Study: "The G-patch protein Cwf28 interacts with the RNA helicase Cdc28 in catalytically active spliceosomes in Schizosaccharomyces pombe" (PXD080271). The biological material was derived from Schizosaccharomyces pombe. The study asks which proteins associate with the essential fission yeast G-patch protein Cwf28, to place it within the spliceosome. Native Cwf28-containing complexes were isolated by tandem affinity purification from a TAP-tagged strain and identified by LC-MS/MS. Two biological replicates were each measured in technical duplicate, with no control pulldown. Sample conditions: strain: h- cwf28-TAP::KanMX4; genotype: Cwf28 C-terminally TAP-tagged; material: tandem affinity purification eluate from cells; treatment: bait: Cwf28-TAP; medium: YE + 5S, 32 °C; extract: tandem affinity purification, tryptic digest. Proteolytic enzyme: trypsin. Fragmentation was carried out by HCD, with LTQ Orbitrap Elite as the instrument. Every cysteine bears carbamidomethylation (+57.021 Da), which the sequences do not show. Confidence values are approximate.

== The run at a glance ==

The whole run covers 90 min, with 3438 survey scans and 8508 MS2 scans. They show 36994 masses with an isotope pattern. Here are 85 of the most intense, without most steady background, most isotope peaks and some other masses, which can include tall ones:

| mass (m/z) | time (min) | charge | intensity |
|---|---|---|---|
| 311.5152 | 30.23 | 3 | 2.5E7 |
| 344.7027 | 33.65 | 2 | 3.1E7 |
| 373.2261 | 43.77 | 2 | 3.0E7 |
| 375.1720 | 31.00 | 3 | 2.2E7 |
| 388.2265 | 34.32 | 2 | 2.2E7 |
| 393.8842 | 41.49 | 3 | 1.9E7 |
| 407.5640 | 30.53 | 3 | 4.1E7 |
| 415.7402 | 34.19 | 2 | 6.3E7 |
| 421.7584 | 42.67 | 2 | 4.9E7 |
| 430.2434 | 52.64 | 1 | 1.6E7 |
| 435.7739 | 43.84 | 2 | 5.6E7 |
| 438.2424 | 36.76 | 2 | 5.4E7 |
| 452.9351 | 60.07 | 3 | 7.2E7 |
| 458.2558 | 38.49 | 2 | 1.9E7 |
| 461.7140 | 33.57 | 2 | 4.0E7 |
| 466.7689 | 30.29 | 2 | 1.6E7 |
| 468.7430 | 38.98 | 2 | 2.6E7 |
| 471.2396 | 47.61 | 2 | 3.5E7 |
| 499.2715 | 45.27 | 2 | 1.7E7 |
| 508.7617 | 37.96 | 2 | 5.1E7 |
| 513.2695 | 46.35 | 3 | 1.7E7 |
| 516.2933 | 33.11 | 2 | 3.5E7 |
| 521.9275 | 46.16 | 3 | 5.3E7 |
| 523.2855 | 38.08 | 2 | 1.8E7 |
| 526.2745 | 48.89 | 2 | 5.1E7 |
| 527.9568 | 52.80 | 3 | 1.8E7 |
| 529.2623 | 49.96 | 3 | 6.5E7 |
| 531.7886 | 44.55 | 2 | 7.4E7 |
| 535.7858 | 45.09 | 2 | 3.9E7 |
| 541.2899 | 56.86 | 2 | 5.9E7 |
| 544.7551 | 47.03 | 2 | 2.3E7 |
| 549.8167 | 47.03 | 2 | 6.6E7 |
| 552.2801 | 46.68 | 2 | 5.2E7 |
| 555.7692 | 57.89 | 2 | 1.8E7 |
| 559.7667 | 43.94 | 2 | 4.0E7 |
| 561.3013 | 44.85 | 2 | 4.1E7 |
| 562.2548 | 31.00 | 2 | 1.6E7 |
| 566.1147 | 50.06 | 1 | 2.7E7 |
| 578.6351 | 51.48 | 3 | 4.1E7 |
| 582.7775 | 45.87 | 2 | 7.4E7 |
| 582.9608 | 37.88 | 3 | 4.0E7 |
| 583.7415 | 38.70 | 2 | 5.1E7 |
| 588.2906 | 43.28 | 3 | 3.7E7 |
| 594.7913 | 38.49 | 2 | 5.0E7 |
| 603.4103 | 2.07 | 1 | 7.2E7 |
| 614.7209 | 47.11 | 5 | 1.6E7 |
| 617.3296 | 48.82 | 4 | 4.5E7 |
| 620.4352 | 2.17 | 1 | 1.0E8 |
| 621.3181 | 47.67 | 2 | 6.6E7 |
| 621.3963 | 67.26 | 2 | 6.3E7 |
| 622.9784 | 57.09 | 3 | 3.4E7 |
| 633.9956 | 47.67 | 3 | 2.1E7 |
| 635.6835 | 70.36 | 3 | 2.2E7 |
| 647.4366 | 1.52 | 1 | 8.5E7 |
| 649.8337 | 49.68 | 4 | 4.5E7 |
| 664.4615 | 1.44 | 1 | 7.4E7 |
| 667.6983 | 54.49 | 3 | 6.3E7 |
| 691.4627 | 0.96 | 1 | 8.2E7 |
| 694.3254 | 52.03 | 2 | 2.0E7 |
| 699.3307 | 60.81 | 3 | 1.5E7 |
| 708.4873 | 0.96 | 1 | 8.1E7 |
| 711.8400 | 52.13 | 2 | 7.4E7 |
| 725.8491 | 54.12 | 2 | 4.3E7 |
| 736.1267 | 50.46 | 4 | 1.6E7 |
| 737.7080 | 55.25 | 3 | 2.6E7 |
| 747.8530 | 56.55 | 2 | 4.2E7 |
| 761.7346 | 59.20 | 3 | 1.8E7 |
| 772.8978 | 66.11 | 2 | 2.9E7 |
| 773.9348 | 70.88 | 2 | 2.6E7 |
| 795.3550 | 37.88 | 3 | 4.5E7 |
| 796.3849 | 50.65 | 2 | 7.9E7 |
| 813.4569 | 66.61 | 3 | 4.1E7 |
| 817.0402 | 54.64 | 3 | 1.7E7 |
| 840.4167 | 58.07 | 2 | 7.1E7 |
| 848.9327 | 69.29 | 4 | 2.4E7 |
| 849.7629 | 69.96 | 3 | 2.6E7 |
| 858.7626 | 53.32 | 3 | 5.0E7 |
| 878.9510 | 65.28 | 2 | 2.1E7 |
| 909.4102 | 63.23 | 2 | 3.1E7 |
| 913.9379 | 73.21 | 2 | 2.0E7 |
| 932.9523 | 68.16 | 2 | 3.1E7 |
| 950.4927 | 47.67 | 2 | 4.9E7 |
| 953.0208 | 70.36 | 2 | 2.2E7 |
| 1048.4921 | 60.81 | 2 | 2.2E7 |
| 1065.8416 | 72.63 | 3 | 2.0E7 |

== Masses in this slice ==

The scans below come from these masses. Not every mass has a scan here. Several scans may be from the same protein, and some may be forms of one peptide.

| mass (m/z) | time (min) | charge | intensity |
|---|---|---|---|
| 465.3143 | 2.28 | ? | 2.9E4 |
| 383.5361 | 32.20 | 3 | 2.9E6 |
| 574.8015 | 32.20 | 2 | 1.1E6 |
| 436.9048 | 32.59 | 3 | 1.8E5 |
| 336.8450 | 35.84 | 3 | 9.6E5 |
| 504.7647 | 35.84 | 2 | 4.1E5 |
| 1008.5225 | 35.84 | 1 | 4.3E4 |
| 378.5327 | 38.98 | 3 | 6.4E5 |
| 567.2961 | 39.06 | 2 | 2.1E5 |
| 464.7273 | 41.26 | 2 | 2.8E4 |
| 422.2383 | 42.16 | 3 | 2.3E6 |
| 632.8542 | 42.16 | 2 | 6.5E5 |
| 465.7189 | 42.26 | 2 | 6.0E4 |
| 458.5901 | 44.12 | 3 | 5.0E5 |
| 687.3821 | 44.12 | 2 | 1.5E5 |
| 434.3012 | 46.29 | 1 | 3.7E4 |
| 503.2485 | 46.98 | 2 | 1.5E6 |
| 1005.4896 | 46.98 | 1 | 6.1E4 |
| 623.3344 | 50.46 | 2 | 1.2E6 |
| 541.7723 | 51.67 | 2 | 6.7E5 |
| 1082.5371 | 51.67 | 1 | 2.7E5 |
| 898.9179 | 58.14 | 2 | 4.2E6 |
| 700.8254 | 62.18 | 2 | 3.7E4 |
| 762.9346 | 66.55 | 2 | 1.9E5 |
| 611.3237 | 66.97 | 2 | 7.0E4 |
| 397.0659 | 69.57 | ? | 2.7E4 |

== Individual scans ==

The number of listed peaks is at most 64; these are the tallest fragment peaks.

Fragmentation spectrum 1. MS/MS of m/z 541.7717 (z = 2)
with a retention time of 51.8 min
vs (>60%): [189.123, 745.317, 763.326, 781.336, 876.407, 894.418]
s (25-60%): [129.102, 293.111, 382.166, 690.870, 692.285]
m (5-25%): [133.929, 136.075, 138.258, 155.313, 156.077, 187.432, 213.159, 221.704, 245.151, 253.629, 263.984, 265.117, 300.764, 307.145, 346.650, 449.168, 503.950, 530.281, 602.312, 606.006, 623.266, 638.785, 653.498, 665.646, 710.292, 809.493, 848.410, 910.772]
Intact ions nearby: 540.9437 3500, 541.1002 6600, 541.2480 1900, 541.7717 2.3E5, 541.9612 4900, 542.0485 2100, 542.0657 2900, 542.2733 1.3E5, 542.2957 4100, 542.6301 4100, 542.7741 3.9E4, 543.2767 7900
Assigned peaks:
189.123: y2+
293.111: b2+
623.266: b6+
710.292: b7+
781.336: b8+
894.418: b9+
692.285: b7-H2O+
763.326: b8-H2O+
876.407: b9-H2O+
265.117: a2+
213.159: internal LV
136.075: immonium Y
Best hit: YESATASALVA
Conf.: 99%
From: Small ribosomal subunit protein uS15 (rps13, P28189)

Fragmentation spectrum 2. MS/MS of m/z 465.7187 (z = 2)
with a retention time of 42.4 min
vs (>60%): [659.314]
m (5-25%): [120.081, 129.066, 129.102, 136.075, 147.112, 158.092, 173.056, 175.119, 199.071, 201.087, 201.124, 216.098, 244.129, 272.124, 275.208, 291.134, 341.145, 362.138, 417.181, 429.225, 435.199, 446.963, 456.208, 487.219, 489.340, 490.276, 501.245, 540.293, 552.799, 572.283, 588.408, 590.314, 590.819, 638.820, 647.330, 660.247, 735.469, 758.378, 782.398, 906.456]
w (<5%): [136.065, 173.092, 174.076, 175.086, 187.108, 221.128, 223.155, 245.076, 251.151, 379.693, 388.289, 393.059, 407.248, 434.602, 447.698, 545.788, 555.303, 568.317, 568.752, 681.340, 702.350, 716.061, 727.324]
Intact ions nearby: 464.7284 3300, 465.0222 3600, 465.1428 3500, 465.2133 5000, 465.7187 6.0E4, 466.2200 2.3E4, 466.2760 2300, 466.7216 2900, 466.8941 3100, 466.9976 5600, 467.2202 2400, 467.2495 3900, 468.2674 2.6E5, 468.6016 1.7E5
Assigned peaks:
175.119: y1+
501.245: y3+
572.283: y4+
659.314: y5+
758.378: y6+
379.693: y6++
173.056: b2+
272.124: b3+
158.092: y1-NH3+
341.145: b4-H2O+
244.129: a3+
136.075: immonium Y
Best hit: DGVSAYYR
Conf.: 98%
From: Protein hob3 (hob3, Q9UUM7)

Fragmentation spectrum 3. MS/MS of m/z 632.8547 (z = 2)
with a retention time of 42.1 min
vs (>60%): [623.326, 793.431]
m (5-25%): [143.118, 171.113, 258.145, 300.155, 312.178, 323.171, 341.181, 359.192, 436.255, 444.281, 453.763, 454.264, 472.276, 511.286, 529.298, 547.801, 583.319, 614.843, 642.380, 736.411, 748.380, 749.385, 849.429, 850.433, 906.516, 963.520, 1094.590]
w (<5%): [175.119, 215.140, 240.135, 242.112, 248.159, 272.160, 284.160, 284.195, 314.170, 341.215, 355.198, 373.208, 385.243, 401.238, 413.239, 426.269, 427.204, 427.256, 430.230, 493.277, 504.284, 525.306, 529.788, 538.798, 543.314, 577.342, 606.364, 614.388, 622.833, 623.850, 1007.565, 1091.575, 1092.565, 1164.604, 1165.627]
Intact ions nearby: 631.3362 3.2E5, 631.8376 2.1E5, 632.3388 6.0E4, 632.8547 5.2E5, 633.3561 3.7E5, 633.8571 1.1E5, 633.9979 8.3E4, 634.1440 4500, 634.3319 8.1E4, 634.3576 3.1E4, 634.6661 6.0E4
Assigned peaks:
175.119: y1+
312.178: y2+
427.204: y3+
623.326: y5+
736.411: y6+
793.431: y7+
906.516: y8+
453.763: y8++
1007.565: y9+
504.284: y9++
1094.590: y10+
547.801: y10++
1165.627: y11+
583.319: y11++
171.113: b2+
258.145: b3+
359.192: b4+
472.276: b5+
529.298: b6+
642.380: b7+
538.798: y10-H2O++
240.135: b3-H2O+
341.181: b4-H2O+
454.264: b5-H2O+
511.286: b6-H2O+
143.118: a2+
444.281: a5+
614.388: a7+
623.850: p-H2O++
215.140: internal TI
272.160: internal TIG
284.195: internal IGI
373.208: internal ASTI
385.243: internal TIGI
Best hit: VASTIGIPVDHR
Conf.: 99%
From: Large ribosomal subunit protein eL13 (rpl13, O74175)
Looks chimeric with: VAELTGDSQLTK (2+, m/z 631.34): y2+ 248.159, b3+ 300.155, b4+ 413.239, y7+ 748.380, y8+ 849.429

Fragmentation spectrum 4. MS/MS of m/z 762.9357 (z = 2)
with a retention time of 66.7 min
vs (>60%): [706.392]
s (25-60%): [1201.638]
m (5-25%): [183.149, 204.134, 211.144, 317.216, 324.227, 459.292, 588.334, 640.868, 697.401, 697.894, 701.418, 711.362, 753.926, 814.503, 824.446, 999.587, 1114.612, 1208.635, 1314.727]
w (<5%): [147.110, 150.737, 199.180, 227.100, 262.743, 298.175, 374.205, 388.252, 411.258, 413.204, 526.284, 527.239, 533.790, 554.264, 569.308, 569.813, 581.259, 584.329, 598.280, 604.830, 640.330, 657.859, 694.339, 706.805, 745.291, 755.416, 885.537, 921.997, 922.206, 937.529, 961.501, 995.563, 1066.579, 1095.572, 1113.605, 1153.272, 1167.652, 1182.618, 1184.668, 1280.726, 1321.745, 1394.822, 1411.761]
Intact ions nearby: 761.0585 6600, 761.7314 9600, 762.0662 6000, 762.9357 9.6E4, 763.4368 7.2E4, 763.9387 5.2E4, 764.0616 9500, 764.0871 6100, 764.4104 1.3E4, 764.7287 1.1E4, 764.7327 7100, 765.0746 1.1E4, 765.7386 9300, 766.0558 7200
Assigned peaks:
147.110: y1+
204.134: y2+
317.216: y3+
388.252: y4+
459.292: y5+
588.334: y6+
701.418: y7+
814.503: y8+
885.537: y9+
999.587: y10+
1114.612: y11+
1201.638: y12+
1314.727: y13+
657.859: y13++
1411.761: y14+
706.392: y14++
211.144: b2+
324.227: b3+
411.258: b4+
526.284: b5+
640.330: b6+
711.362: b7+
824.446: b8+
937.529: b9+
1066.579: b10+
1208.635: b12+
1321.745: b13+
694.339: b7-NH3+
183.149: a2+
753.926: p-H2O++
298.175: internal PLS
413.204: internal PLSD
598.280: internal PLSDNA
Best hit: IPLSDNAIIEAALGK
Conf.: 99%
From: Large ribosomal subunit protein uL30B (rpl702, P25457)

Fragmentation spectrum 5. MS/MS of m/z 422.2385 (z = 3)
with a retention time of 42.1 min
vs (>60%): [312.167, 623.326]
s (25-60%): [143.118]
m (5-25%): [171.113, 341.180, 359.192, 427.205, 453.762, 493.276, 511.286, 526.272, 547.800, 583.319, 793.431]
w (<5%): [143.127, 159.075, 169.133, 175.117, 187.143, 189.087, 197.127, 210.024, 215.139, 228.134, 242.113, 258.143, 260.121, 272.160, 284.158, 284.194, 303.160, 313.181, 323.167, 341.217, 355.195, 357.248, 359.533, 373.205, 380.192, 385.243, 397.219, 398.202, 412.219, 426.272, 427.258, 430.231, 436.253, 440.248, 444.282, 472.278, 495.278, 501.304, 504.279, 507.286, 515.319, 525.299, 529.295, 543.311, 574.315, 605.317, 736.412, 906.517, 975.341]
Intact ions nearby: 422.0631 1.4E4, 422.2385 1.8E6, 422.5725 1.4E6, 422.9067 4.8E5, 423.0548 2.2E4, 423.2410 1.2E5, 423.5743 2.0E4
Same neutral mass as scan 3, in a different charge state and at about the same time. Recurring here: scan 3's y3+, y5+, y6+, y7+, y8+, y8++, y10++ and y11++.
Assigned peaks:
175.117: y1+
427.205: y3+
526.272: y4+
623.326: y5+
312.167: y5++
736.412: y6+
793.431: y7+
397.219: y7++
906.517: y8+
453.762: y8++
547.800: y10++
583.319: y11++
171.113: b2+
258.143: b3+
359.192: b4+
472.278: b5+
529.295: b6+
605.317: y5-H2O+
303.160: y5-H2O++
495.278: y9-H2O++
574.315: y11-H2O++
341.180: b4-H2O+
511.286: b6-H2O+
143.118: a2+
444.282: a5+
501.304: a6+
159.075: internal AS
169.133: internal PV-CO
187.143: internal TI-CO
189.087: internal ST
197.127: internal PV
215.139: internal TI
242.113: internal AST-H2O
260.121: internal AST
272.160: internal TIG
284.194: internal IGI
373.205: internal ASTI
385.243: internal TIGI
Best hit: VASTIGIPVDHR
Conf.: 99%
From: Large ribosomal subunit protein eL13 (rpl13, O74175)

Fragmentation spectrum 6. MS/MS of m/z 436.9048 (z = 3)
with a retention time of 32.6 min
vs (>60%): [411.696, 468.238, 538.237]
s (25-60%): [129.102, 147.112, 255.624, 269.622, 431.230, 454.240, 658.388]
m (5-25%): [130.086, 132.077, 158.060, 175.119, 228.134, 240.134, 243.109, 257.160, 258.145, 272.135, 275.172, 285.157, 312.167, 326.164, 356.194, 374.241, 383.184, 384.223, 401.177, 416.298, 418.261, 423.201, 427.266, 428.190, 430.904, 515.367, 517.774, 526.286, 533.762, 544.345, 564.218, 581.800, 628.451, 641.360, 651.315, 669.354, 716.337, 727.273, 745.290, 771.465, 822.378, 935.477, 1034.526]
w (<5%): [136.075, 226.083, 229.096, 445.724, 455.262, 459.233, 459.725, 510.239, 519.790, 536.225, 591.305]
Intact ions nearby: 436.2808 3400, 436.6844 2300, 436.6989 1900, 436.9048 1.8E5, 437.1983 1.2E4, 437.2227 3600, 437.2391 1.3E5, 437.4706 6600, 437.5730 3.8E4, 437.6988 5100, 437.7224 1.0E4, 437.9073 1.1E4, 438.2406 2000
Assigned peaks:
147.112: y1+
275.172: y2+
374.241: y3+
544.345: y5+
658.388: y6+
771.465: y7+
272.135: b2+
401.177: b3+
538.237: b4+
269.622: b4++
651.315: b5+
326.164: b5++
383.184: b6++
822.378: b7+
411.696: b7++
935.477: b8+
468.238: b8++
1034.526: b9+
517.774: b9++
581.800: b10++
129.102: y1-H2O+
130.086: y1-NH3+
257.160: y2-H2O+
258.145: y2-NH3+
641.360: y6-NH3+
459.233: b8-H2O++
459.725: b8-NH3++
510.239: a4+
430.904: p-H2O+++
431.230: p-NH3+++
228.134: internal IN
285.157: internal ING
384.223: internal NGLV
Best hit: RDEHINGLVQK
Conf.: 99%
From: Large ribosomal subunit protein uL30B (rpl702, P25457)

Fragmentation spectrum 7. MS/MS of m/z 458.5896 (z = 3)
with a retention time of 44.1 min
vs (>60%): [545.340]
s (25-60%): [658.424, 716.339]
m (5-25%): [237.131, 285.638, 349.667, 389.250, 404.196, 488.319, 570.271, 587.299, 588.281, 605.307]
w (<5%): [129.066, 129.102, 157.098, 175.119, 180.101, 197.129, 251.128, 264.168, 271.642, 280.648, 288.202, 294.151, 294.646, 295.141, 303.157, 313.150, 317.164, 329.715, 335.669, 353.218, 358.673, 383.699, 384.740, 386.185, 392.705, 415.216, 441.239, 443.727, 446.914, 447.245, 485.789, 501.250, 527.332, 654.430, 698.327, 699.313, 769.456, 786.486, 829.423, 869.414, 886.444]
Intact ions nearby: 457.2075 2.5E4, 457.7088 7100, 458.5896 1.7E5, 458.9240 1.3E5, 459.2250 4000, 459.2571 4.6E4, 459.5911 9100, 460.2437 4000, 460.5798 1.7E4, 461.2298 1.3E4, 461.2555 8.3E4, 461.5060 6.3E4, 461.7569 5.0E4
Assigned peaks:
175.119: y1+
288.202: y2+
389.250: y3+
488.319: y4+
545.340: y5+
658.424: y6+
329.715: y6++
786.486: y7+
485.789: y9++
317.164: b3+
404.196: b4+
501.250: b5+
251.128: b5++
588.281: b6+
294.646: b6++
716.339: b7+
358.673: b7++
829.423: b8+
415.216: b8++
886.444: b9+
443.727: b9++
527.332: y5-H2O+
264.168: y5-H2O++
769.456: y7-NH3+
384.740: y7-H2O++
386.185: b4-H2O+
570.271: b6-H2O+
285.638: b6-H2O++
698.327: b7-H2O+
699.313: b7-NH3+
349.667: b7-H2O++
869.414: b9-NH3+
129.102: internal GV-CO
157.098: internal GV
295.141: internal PSQ-H2O
313.150: internal PSQ
Best hit: KGMSPSQIGVTLR
Conf.: 99%
From: Small ribosomal subunit protein uS15 (rps13, P28189)

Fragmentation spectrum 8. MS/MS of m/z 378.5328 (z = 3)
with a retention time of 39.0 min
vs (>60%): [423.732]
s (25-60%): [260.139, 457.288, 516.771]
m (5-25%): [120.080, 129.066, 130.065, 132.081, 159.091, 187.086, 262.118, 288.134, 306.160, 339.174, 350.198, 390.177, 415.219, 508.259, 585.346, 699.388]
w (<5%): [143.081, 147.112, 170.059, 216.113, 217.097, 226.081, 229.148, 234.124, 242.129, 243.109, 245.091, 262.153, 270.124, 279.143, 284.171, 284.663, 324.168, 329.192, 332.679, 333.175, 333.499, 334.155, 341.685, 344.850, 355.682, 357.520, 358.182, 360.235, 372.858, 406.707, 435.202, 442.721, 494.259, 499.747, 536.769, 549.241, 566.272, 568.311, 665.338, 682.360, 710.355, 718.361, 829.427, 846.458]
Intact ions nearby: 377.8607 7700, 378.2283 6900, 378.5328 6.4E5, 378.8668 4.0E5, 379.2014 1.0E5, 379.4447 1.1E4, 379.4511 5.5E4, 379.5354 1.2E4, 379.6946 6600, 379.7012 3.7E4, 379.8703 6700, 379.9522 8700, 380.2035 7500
Assigned peaks:
147.112: y1+
360.235: y3+
457.288: y4+
229.148: y4++
585.346: y5+
699.388: y6+
350.198: y6++
846.458: y7+
423.732: y7++
516.771: y8++
344.850: y8+++
288.134: b2+
435.202: b3+
549.241: b4+
284.663: y5-NH3++
682.360: y6-NH3+
341.685: y6-NH3++
829.427: y7-NH3+
415.219: y7-NH3++
508.259: y8-NH3++
270.124: b2-H2O+
260.139: a2+
372.858: p-NH3+++
234.124: internal FN-CO
243.109: internal NQ
262.118: internal FN
306.160: internal WF-CO
334.155: internal WF
390.177: internal FNQ
120.080: immonium F
159.091: immonium W
Best hit: TWFNQPGRK
Conf.: 99%
From: Large ribosomal subunit protein eL13 (rpl13, O74175)

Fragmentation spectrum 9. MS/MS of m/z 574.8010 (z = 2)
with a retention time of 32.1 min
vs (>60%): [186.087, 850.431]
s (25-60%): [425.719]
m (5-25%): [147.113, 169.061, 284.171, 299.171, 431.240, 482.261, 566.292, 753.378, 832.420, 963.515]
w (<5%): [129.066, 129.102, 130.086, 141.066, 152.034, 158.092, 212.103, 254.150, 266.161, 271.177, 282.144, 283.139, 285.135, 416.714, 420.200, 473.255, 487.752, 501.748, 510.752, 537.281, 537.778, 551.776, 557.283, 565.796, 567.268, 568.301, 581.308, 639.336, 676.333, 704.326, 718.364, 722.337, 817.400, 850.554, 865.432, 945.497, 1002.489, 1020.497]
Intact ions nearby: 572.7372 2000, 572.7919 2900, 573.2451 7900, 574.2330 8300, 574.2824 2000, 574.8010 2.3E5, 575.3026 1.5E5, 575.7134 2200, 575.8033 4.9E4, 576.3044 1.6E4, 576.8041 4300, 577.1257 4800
Assigned peaks:
147.113: y1+
284.171: y2+
431.240: y3+
568.301: y4+
639.336: y5+
753.378: y6+
850.431: y7+
425.719: y7++
963.515: y8+
482.261: y8++
186.087: b2+
299.171: b3+
581.308: b6+
718.364: b7+
865.432: b8+
1002.489: b9+
501.748: b9++
129.102: y1-H2O+
130.086: y1-NH3+
266.161: y2-H2O+
537.778: y9-NH3++
169.061: b2-NH3+
282.144: b3-NH3+
158.092: a2+
271.177: a3+
565.796: p-H2O++
566.292: p-NH3++
212.103: internal PN
283.139: internal PNA
285.135: internal HF
420.200: internal PNAH
567.268: internal PNAHF
704.326: internal PNAHFH
Best hit: GQLPNAHFHK
Conf.: 99%
From: Large ribosomal subunit protein eL13 (rpl13, O74175)

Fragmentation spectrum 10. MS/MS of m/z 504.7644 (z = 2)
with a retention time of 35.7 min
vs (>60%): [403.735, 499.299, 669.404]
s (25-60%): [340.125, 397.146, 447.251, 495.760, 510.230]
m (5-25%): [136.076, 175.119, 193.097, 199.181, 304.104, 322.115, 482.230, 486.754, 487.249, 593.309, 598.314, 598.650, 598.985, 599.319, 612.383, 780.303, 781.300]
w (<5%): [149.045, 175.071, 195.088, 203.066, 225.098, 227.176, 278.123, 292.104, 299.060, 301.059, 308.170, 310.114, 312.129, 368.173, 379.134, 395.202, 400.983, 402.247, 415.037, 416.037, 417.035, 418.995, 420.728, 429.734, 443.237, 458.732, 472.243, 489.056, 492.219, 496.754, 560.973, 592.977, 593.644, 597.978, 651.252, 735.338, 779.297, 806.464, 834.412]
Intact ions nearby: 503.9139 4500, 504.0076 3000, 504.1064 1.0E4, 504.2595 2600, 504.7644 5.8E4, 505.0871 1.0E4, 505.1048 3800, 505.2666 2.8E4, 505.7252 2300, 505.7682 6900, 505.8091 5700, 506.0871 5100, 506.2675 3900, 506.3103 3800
Assigned peaks:
175.119: y1+
402.247: y3+
499.299: y4+
612.383: y5+
669.404: y6+
806.464: y7+
403.735: y7++
447.251: y8++
203.066: b2+
340.125: b3+
397.146: b4+
510.230: b5+
735.338: b7+
368.173: b7++
834.412: b8+
322.115: b3-H2O+
379.134: b4-H2O+
492.219: b5-H2O+
175.071: a2+
312.129: a3+
495.760: p-H2O++
195.088: internal HG
225.098: internal SH
308.170: internal HGI
395.202: internal SHGI
Best hit: DSHGIPQVR
Conf.: 99%
From: Small ribosomal subunit protein uS15 (rps13, P28189)

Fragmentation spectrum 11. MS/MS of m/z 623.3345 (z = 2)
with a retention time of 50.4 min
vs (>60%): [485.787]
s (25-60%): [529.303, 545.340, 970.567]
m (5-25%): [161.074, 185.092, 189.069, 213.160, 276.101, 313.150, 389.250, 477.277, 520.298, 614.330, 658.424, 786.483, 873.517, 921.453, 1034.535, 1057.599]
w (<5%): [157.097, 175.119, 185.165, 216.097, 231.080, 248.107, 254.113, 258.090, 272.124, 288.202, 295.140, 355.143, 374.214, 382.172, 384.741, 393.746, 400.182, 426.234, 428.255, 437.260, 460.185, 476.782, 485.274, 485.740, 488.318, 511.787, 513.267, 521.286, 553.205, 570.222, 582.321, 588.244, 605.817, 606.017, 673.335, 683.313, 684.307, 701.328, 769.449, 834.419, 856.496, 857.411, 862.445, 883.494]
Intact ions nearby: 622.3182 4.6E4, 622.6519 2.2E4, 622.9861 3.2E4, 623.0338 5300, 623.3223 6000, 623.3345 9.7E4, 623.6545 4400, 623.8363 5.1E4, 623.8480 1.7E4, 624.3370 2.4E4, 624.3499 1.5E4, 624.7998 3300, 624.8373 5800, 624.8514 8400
Relative to scan 7, the neutral mass is about 128.09 Da lighter. Shared peaks include that scan's y1+, y2+, y3+, y4+, y5+, y6+, y7+ and y9++. Moved by the same mass: scan 7's b3+ to 189.069 (b2+ here), b4+ to 276.101 (b3+ here), b6+ to 460.185 (b5+ here), b7+ to 588.244 (b6+ here), b8+ to 701.328 (b7+ here).
Assigned peaks:
175.119: y1+
288.202: y2+
389.250: y3+
488.318: y4+
545.340: y5+
658.424: y6+
786.483: y7+
393.746: y7++
873.517: y8+
437.260: y8++
970.567: y9+
485.787: y9++
1057.599: y10+
529.303: y10++
189.069: b2+
276.101: b3+
460.185: b5+
588.244: b6+
701.328: b7+
857.411: b9+
769.449: y7-NH3+
384.741: y7-H2O++
856.496: y8-NH3+
428.255: y8-H2O++
476.782: y9-H2O++
477.277: y9-NH3++
520.298: y10-H2O++
258.090: b3-H2O+
355.143: b4-H2O+
683.313: b7-H2O+
684.307: b7-NH3+
161.074: a2+
248.107: a3+
673.335: a7+
614.330: p-H2O++
157.097: internal GV
185.092: internal SP
216.097: internal SQ
254.113: internal SPS-H2O
272.124: internal SPS
295.140: internal PSQ-H2O
313.150: internal PSQ
400.182: internal SPSQ
426.234: internal PSQI
582.321: internal PSQIGV
Best hit: GMSPSQIGVTLR
Conf.: 99%
From: Small ribosomal subunit protein uS15 (rps13, P28189)

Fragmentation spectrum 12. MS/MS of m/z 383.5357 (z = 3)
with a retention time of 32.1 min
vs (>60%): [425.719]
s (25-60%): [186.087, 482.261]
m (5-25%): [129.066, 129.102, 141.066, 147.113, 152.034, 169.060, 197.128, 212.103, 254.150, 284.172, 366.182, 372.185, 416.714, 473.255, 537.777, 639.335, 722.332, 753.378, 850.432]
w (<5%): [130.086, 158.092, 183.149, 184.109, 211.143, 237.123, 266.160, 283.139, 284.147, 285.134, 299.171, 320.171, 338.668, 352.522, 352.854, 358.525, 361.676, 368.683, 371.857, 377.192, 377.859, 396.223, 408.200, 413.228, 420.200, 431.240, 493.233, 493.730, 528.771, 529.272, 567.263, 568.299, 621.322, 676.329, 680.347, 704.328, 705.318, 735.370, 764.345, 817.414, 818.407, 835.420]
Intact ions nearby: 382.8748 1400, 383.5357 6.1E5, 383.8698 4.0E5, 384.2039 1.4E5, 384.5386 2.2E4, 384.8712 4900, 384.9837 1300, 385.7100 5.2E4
Same neutral mass as scan 9, in a different charge state and at about the same time. Shared peaks include scan 9's y2+, y3+, y4+, y5+, y6+, y7+, y7++ and y8++.
Assigned peaks:
147.113: y1+
284.172: y2+
431.240: y3+
568.299: y4+
639.335: y5+
320.171: y5++
753.378: y6+
377.192: y6++
850.432: y7+
425.719: y7++
284.147: y7+++
482.261: y8++
186.087: b2+
299.171: b3+
396.223: b4+
129.102: y1-H2O+
130.086: y1-NH3+
266.160: y2-H2O+
413.228: y3-H2O+
368.683: y6-NH3++
537.777: y9-NH3++
169.060: b2-NH3+
158.092: a2+
377.859: p-NH3+++
183.149: internal LP-CO
184.109: internal PN-CO
211.143: internal LP
212.103: internal PN
283.139: internal PNA
285.134: internal HF
420.200: internal PNAH
493.233: internal AHFH
567.263: internal PNAHF
704.328: internal PNAHFH
Best hit: GQLPNAHFHK
Conf.: 99%
From: Large ribosomal subunit protein eL13 (rpl13, O74175)

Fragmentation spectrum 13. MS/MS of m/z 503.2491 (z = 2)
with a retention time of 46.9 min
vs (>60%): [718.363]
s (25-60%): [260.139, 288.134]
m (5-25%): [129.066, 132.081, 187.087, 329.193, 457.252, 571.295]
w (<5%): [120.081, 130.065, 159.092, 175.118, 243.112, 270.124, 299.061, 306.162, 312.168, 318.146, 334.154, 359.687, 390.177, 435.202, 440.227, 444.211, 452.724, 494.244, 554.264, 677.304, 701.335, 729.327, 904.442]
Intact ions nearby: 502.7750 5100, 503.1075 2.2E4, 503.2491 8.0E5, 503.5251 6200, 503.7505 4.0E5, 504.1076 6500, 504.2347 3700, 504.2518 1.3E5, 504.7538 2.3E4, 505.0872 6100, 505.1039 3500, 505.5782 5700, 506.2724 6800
Relative to scan 8, the neutral mass is about 128.09 Da lighter. Shared peaks include that scan's b2+ and b3+. Moved by the same mass, divided by the ion's charge: that scan's y4+ to 329.193 (y3+ here), y5+ to 457.252 (y4+ here), y6+ to 571.295 (y5+ here), y7+ to 718.363 (y6+ here), y7++ to 359.687 (y6++ here).
Assigned peaks:
175.118: y1+
329.193: y3+
457.252: y4+
571.295: y5+
718.363: y6+
359.687: y6++
904.442: y7+
452.724: y7++
288.134: b2+
435.202: b3+
677.304: b5+
312.168: y3-NH3+
440.227: y4-NH3+
554.264: y5-NH3+
701.335: y6-NH3+
444.211: y7-NH3++
270.124: b2-H2O+
260.139: a2+
494.244: p-H2O++
306.162: internal WF-CO
334.154: internal WF
390.177: internal FNQ
120.081: immonium F
159.092: immonium W
Best hit: TWFNQPGR
Conf.: 99%
From: Large ribosomal subunit protein eL13 (rpl13, O74175)

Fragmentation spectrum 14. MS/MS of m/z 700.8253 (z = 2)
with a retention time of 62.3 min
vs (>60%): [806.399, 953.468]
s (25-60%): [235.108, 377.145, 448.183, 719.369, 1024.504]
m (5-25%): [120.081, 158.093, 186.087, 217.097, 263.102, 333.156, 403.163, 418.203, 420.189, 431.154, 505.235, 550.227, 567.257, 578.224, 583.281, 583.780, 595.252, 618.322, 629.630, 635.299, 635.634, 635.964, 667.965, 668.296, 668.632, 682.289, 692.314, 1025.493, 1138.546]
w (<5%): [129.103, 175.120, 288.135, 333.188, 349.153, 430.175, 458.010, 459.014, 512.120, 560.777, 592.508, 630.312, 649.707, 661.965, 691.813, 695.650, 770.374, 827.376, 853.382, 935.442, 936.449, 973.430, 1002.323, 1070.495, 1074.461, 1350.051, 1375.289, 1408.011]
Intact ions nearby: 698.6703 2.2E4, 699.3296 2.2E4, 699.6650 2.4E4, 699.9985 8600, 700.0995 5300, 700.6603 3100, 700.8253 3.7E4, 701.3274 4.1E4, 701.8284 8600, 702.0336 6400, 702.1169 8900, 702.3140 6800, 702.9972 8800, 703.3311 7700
Assigned peaks:
175.120: y1+
418.203: y3+
505.235: y4+
618.322: y5+
719.369: y6+
806.399: y7+
953.468: y8+
1024.504: y9+
1138.546: y10+
263.102: b2+
377.145: b3+
448.183: b4+
595.252: b5+
682.289: b6+
158.093: y1-NH3+
936.449: y8-NH3+
560.777: y10-H2O++
430.175: b4-H2O+
431.154: b4-NH3+
578.224: b5-NH3+
235.108: a2+
349.153: a3+
420.189: a4+
567.257: a5+
691.813: p-H2O++
692.314: p-NH3++
186.087: internal NA
333.156: internal FNA
120.081: immonium F
Best hit: N[Deamidated]FNAFSTLSNER
Conf.: 95%
From: Large ribosomal subunit protein eL13 (rpl13, O74175)

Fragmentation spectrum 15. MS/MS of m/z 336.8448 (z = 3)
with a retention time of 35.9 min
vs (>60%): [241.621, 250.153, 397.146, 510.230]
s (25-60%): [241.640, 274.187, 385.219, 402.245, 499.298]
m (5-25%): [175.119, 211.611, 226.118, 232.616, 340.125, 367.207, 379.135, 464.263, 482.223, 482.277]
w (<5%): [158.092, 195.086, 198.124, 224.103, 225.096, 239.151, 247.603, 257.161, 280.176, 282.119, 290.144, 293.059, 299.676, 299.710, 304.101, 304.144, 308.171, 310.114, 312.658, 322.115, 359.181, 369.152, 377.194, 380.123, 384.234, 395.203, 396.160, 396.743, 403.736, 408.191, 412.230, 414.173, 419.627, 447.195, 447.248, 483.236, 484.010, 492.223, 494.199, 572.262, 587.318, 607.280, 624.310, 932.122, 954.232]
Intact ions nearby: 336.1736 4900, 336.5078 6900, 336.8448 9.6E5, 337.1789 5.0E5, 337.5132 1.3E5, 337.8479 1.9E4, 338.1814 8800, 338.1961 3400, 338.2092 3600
The same neutral mass as scan 10, in a different charge state and at about the same time. Recurring here: that scan's b3+, b4+, b5+, y1+, y3+, y4+, y7++ and y8++.
Assigned peaks:
175.119: y1+
274.187: y2+
402.245: y3+
499.298: y4+
250.153: y4++
403.736: y7++
447.248: y8++
340.125: b3+
397.146: b4+
510.230: b5+
607.280: b6+
304.144: b6++
158.092: y1-NH3+
257.161: y2-NH3+
384.234: y3-H2O+
385.219: y3-NH3+
241.640: y4-NH3++
322.115: b3-H2O+
379.135: b4-H2O+
492.223: b5-H2O+
369.152: a4+
195.086: internal HG
198.124: internal PQ-CO
225.096: internal SH
226.118: internal PQ
282.119: internal SHG
308.171: internal HGI
395.203: internal SHGI
Best hit: DSHGIPQVR
Conf.: 99%
From: Small ribosomal subunit protein uS15 (rps13, P28189)

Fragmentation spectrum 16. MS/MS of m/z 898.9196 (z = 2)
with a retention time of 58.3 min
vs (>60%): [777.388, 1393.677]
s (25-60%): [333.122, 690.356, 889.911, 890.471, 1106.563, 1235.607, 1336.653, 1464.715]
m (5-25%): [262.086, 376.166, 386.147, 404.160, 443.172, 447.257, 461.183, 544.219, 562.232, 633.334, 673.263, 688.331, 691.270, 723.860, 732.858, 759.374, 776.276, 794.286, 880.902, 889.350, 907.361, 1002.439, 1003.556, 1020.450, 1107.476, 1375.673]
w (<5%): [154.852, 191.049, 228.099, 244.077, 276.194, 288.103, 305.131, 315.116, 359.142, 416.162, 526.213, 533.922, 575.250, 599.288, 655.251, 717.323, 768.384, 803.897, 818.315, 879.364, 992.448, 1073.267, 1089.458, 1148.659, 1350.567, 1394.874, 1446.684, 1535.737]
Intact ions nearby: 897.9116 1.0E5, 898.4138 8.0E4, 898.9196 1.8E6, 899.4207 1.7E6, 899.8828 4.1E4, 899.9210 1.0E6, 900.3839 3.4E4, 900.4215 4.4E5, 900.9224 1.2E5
Assigned peaks: none
Best hit: unidentified

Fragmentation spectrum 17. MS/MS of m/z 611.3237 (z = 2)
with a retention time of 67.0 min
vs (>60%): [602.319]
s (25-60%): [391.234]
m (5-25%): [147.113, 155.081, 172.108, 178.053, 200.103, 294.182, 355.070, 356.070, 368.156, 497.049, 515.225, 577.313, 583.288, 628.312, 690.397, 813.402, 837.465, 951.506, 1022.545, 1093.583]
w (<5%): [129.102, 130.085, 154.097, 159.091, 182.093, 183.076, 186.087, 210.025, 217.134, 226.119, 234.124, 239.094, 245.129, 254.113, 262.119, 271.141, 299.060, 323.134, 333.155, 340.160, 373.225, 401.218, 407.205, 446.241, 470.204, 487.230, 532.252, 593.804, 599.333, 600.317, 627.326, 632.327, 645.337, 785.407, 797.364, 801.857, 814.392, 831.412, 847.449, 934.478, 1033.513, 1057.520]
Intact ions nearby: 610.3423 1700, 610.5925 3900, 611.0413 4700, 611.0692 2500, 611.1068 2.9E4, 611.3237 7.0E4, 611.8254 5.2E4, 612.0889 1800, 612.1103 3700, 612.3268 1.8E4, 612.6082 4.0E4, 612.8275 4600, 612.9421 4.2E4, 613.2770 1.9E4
Assigned peaks:
147.113: y1+
294.182: y2+
391.234: y3+
577.313: y4+
690.397: y5+
837.465: y6+
951.506: y7+
1022.545: y8+
1093.583: y9+
200.103: b2+
271.141: b3+
532.252: b5+
645.337: b6+
831.412: b7+
129.102: y1-H2O+
130.085: y1-NH3+
373.225: y3-H2O+
934.478: y7-NH3+
182.093: b2-H2O+
183.076: b2-NH3+
254.113: b3-NH3+
368.156: b4-NH3+
515.225: b5-NH3+
627.326: b6-H2O+
628.312: b6-NH3+
813.402: b7-H2O+
814.392: b7-NH3+
1057.520: b9-H2O+
172.108: a2+
602.319: p-H2O++
186.087: internal AN
217.134: internal PF-CO
234.124: internal NF-CO
245.129: internal PF
262.119: internal NF
333.155: internal ANF
446.241: internal ANFL
159.091: immonium W
Best hit: QAANFLWPFK
Conf.: 99%
From: Large ribosomal subunit protein uL30B (rpl702, P25457)

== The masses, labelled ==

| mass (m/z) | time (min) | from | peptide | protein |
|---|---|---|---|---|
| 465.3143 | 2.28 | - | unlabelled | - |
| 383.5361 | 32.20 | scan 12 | GQLPNAHFHK | rpl13 |
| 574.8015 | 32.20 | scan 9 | GQLPNAHFHK | rpl13 |
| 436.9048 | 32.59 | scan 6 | RDEHINGLVQK | rpl702 |
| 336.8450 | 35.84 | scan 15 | DSHGIPQVR | rps13 |
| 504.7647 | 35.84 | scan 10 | DSHGIPQVR | rps13 |
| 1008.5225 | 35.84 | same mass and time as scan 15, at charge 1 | DSHGIPQVR | rps13 |
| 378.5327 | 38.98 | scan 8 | TWFNQPGRK | rpl13 |
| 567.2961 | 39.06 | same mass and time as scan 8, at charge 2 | TWFNQPGRK | rpl13 |
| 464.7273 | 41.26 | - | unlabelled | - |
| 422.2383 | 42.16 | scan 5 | VASTIGIPVDHR | rpl13 |
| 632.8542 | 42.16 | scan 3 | VASTIGIPVDHR | rpl13 |
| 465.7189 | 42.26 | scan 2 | DGVSAYYR | hob3 |
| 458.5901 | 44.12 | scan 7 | KGMSPSQIGVTLR | rps13 |
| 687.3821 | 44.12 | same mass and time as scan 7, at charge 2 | KGMSPSQIGVTLR | rps13 |
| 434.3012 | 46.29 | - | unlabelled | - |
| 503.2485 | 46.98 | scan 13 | TWFNQPGR | rpl13 |
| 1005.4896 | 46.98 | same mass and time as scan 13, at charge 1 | TWFNQPGR | rpl13 |
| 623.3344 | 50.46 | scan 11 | GMSPSQIGVTLR | rps13 |
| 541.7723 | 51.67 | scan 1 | YESATASALVA | rps13 |
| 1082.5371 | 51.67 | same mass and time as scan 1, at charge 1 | YESATASALVA | rps13 |
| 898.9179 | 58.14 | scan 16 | unlabelled | - |
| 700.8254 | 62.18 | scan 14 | N[Deamidated]FNAFSTLSNER | rpl13 |
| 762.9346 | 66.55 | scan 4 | IPLSDNAIIEAALGK | rpl702 |
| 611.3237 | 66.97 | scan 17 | QAANFLWPFK | rpl702 |
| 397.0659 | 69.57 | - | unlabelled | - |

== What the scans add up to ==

- Scans 1, 7, 10, 11 and 15: 4 peptides of Small ribosomal subunit protein uS15 (rps13, P28189). These scans cover residues 43-64 and 141-151 of its 151 residues.
- Scans 3, 5, 8, 9, 12, 13 and 14: 5 peptides of Large ribosomal subunit protein eL13 (rpl13, O74175). These scans cover residues 7-16, 24-32, 89-100 and 172-183 of its 208 residues.
- Scans 4, 6 and 17: 3 peptides of Large ribosomal subunit protein uL30B (rpl702, P25457). These scans cover residues 168-182, 204-213 and 238-248 of its 250 residues.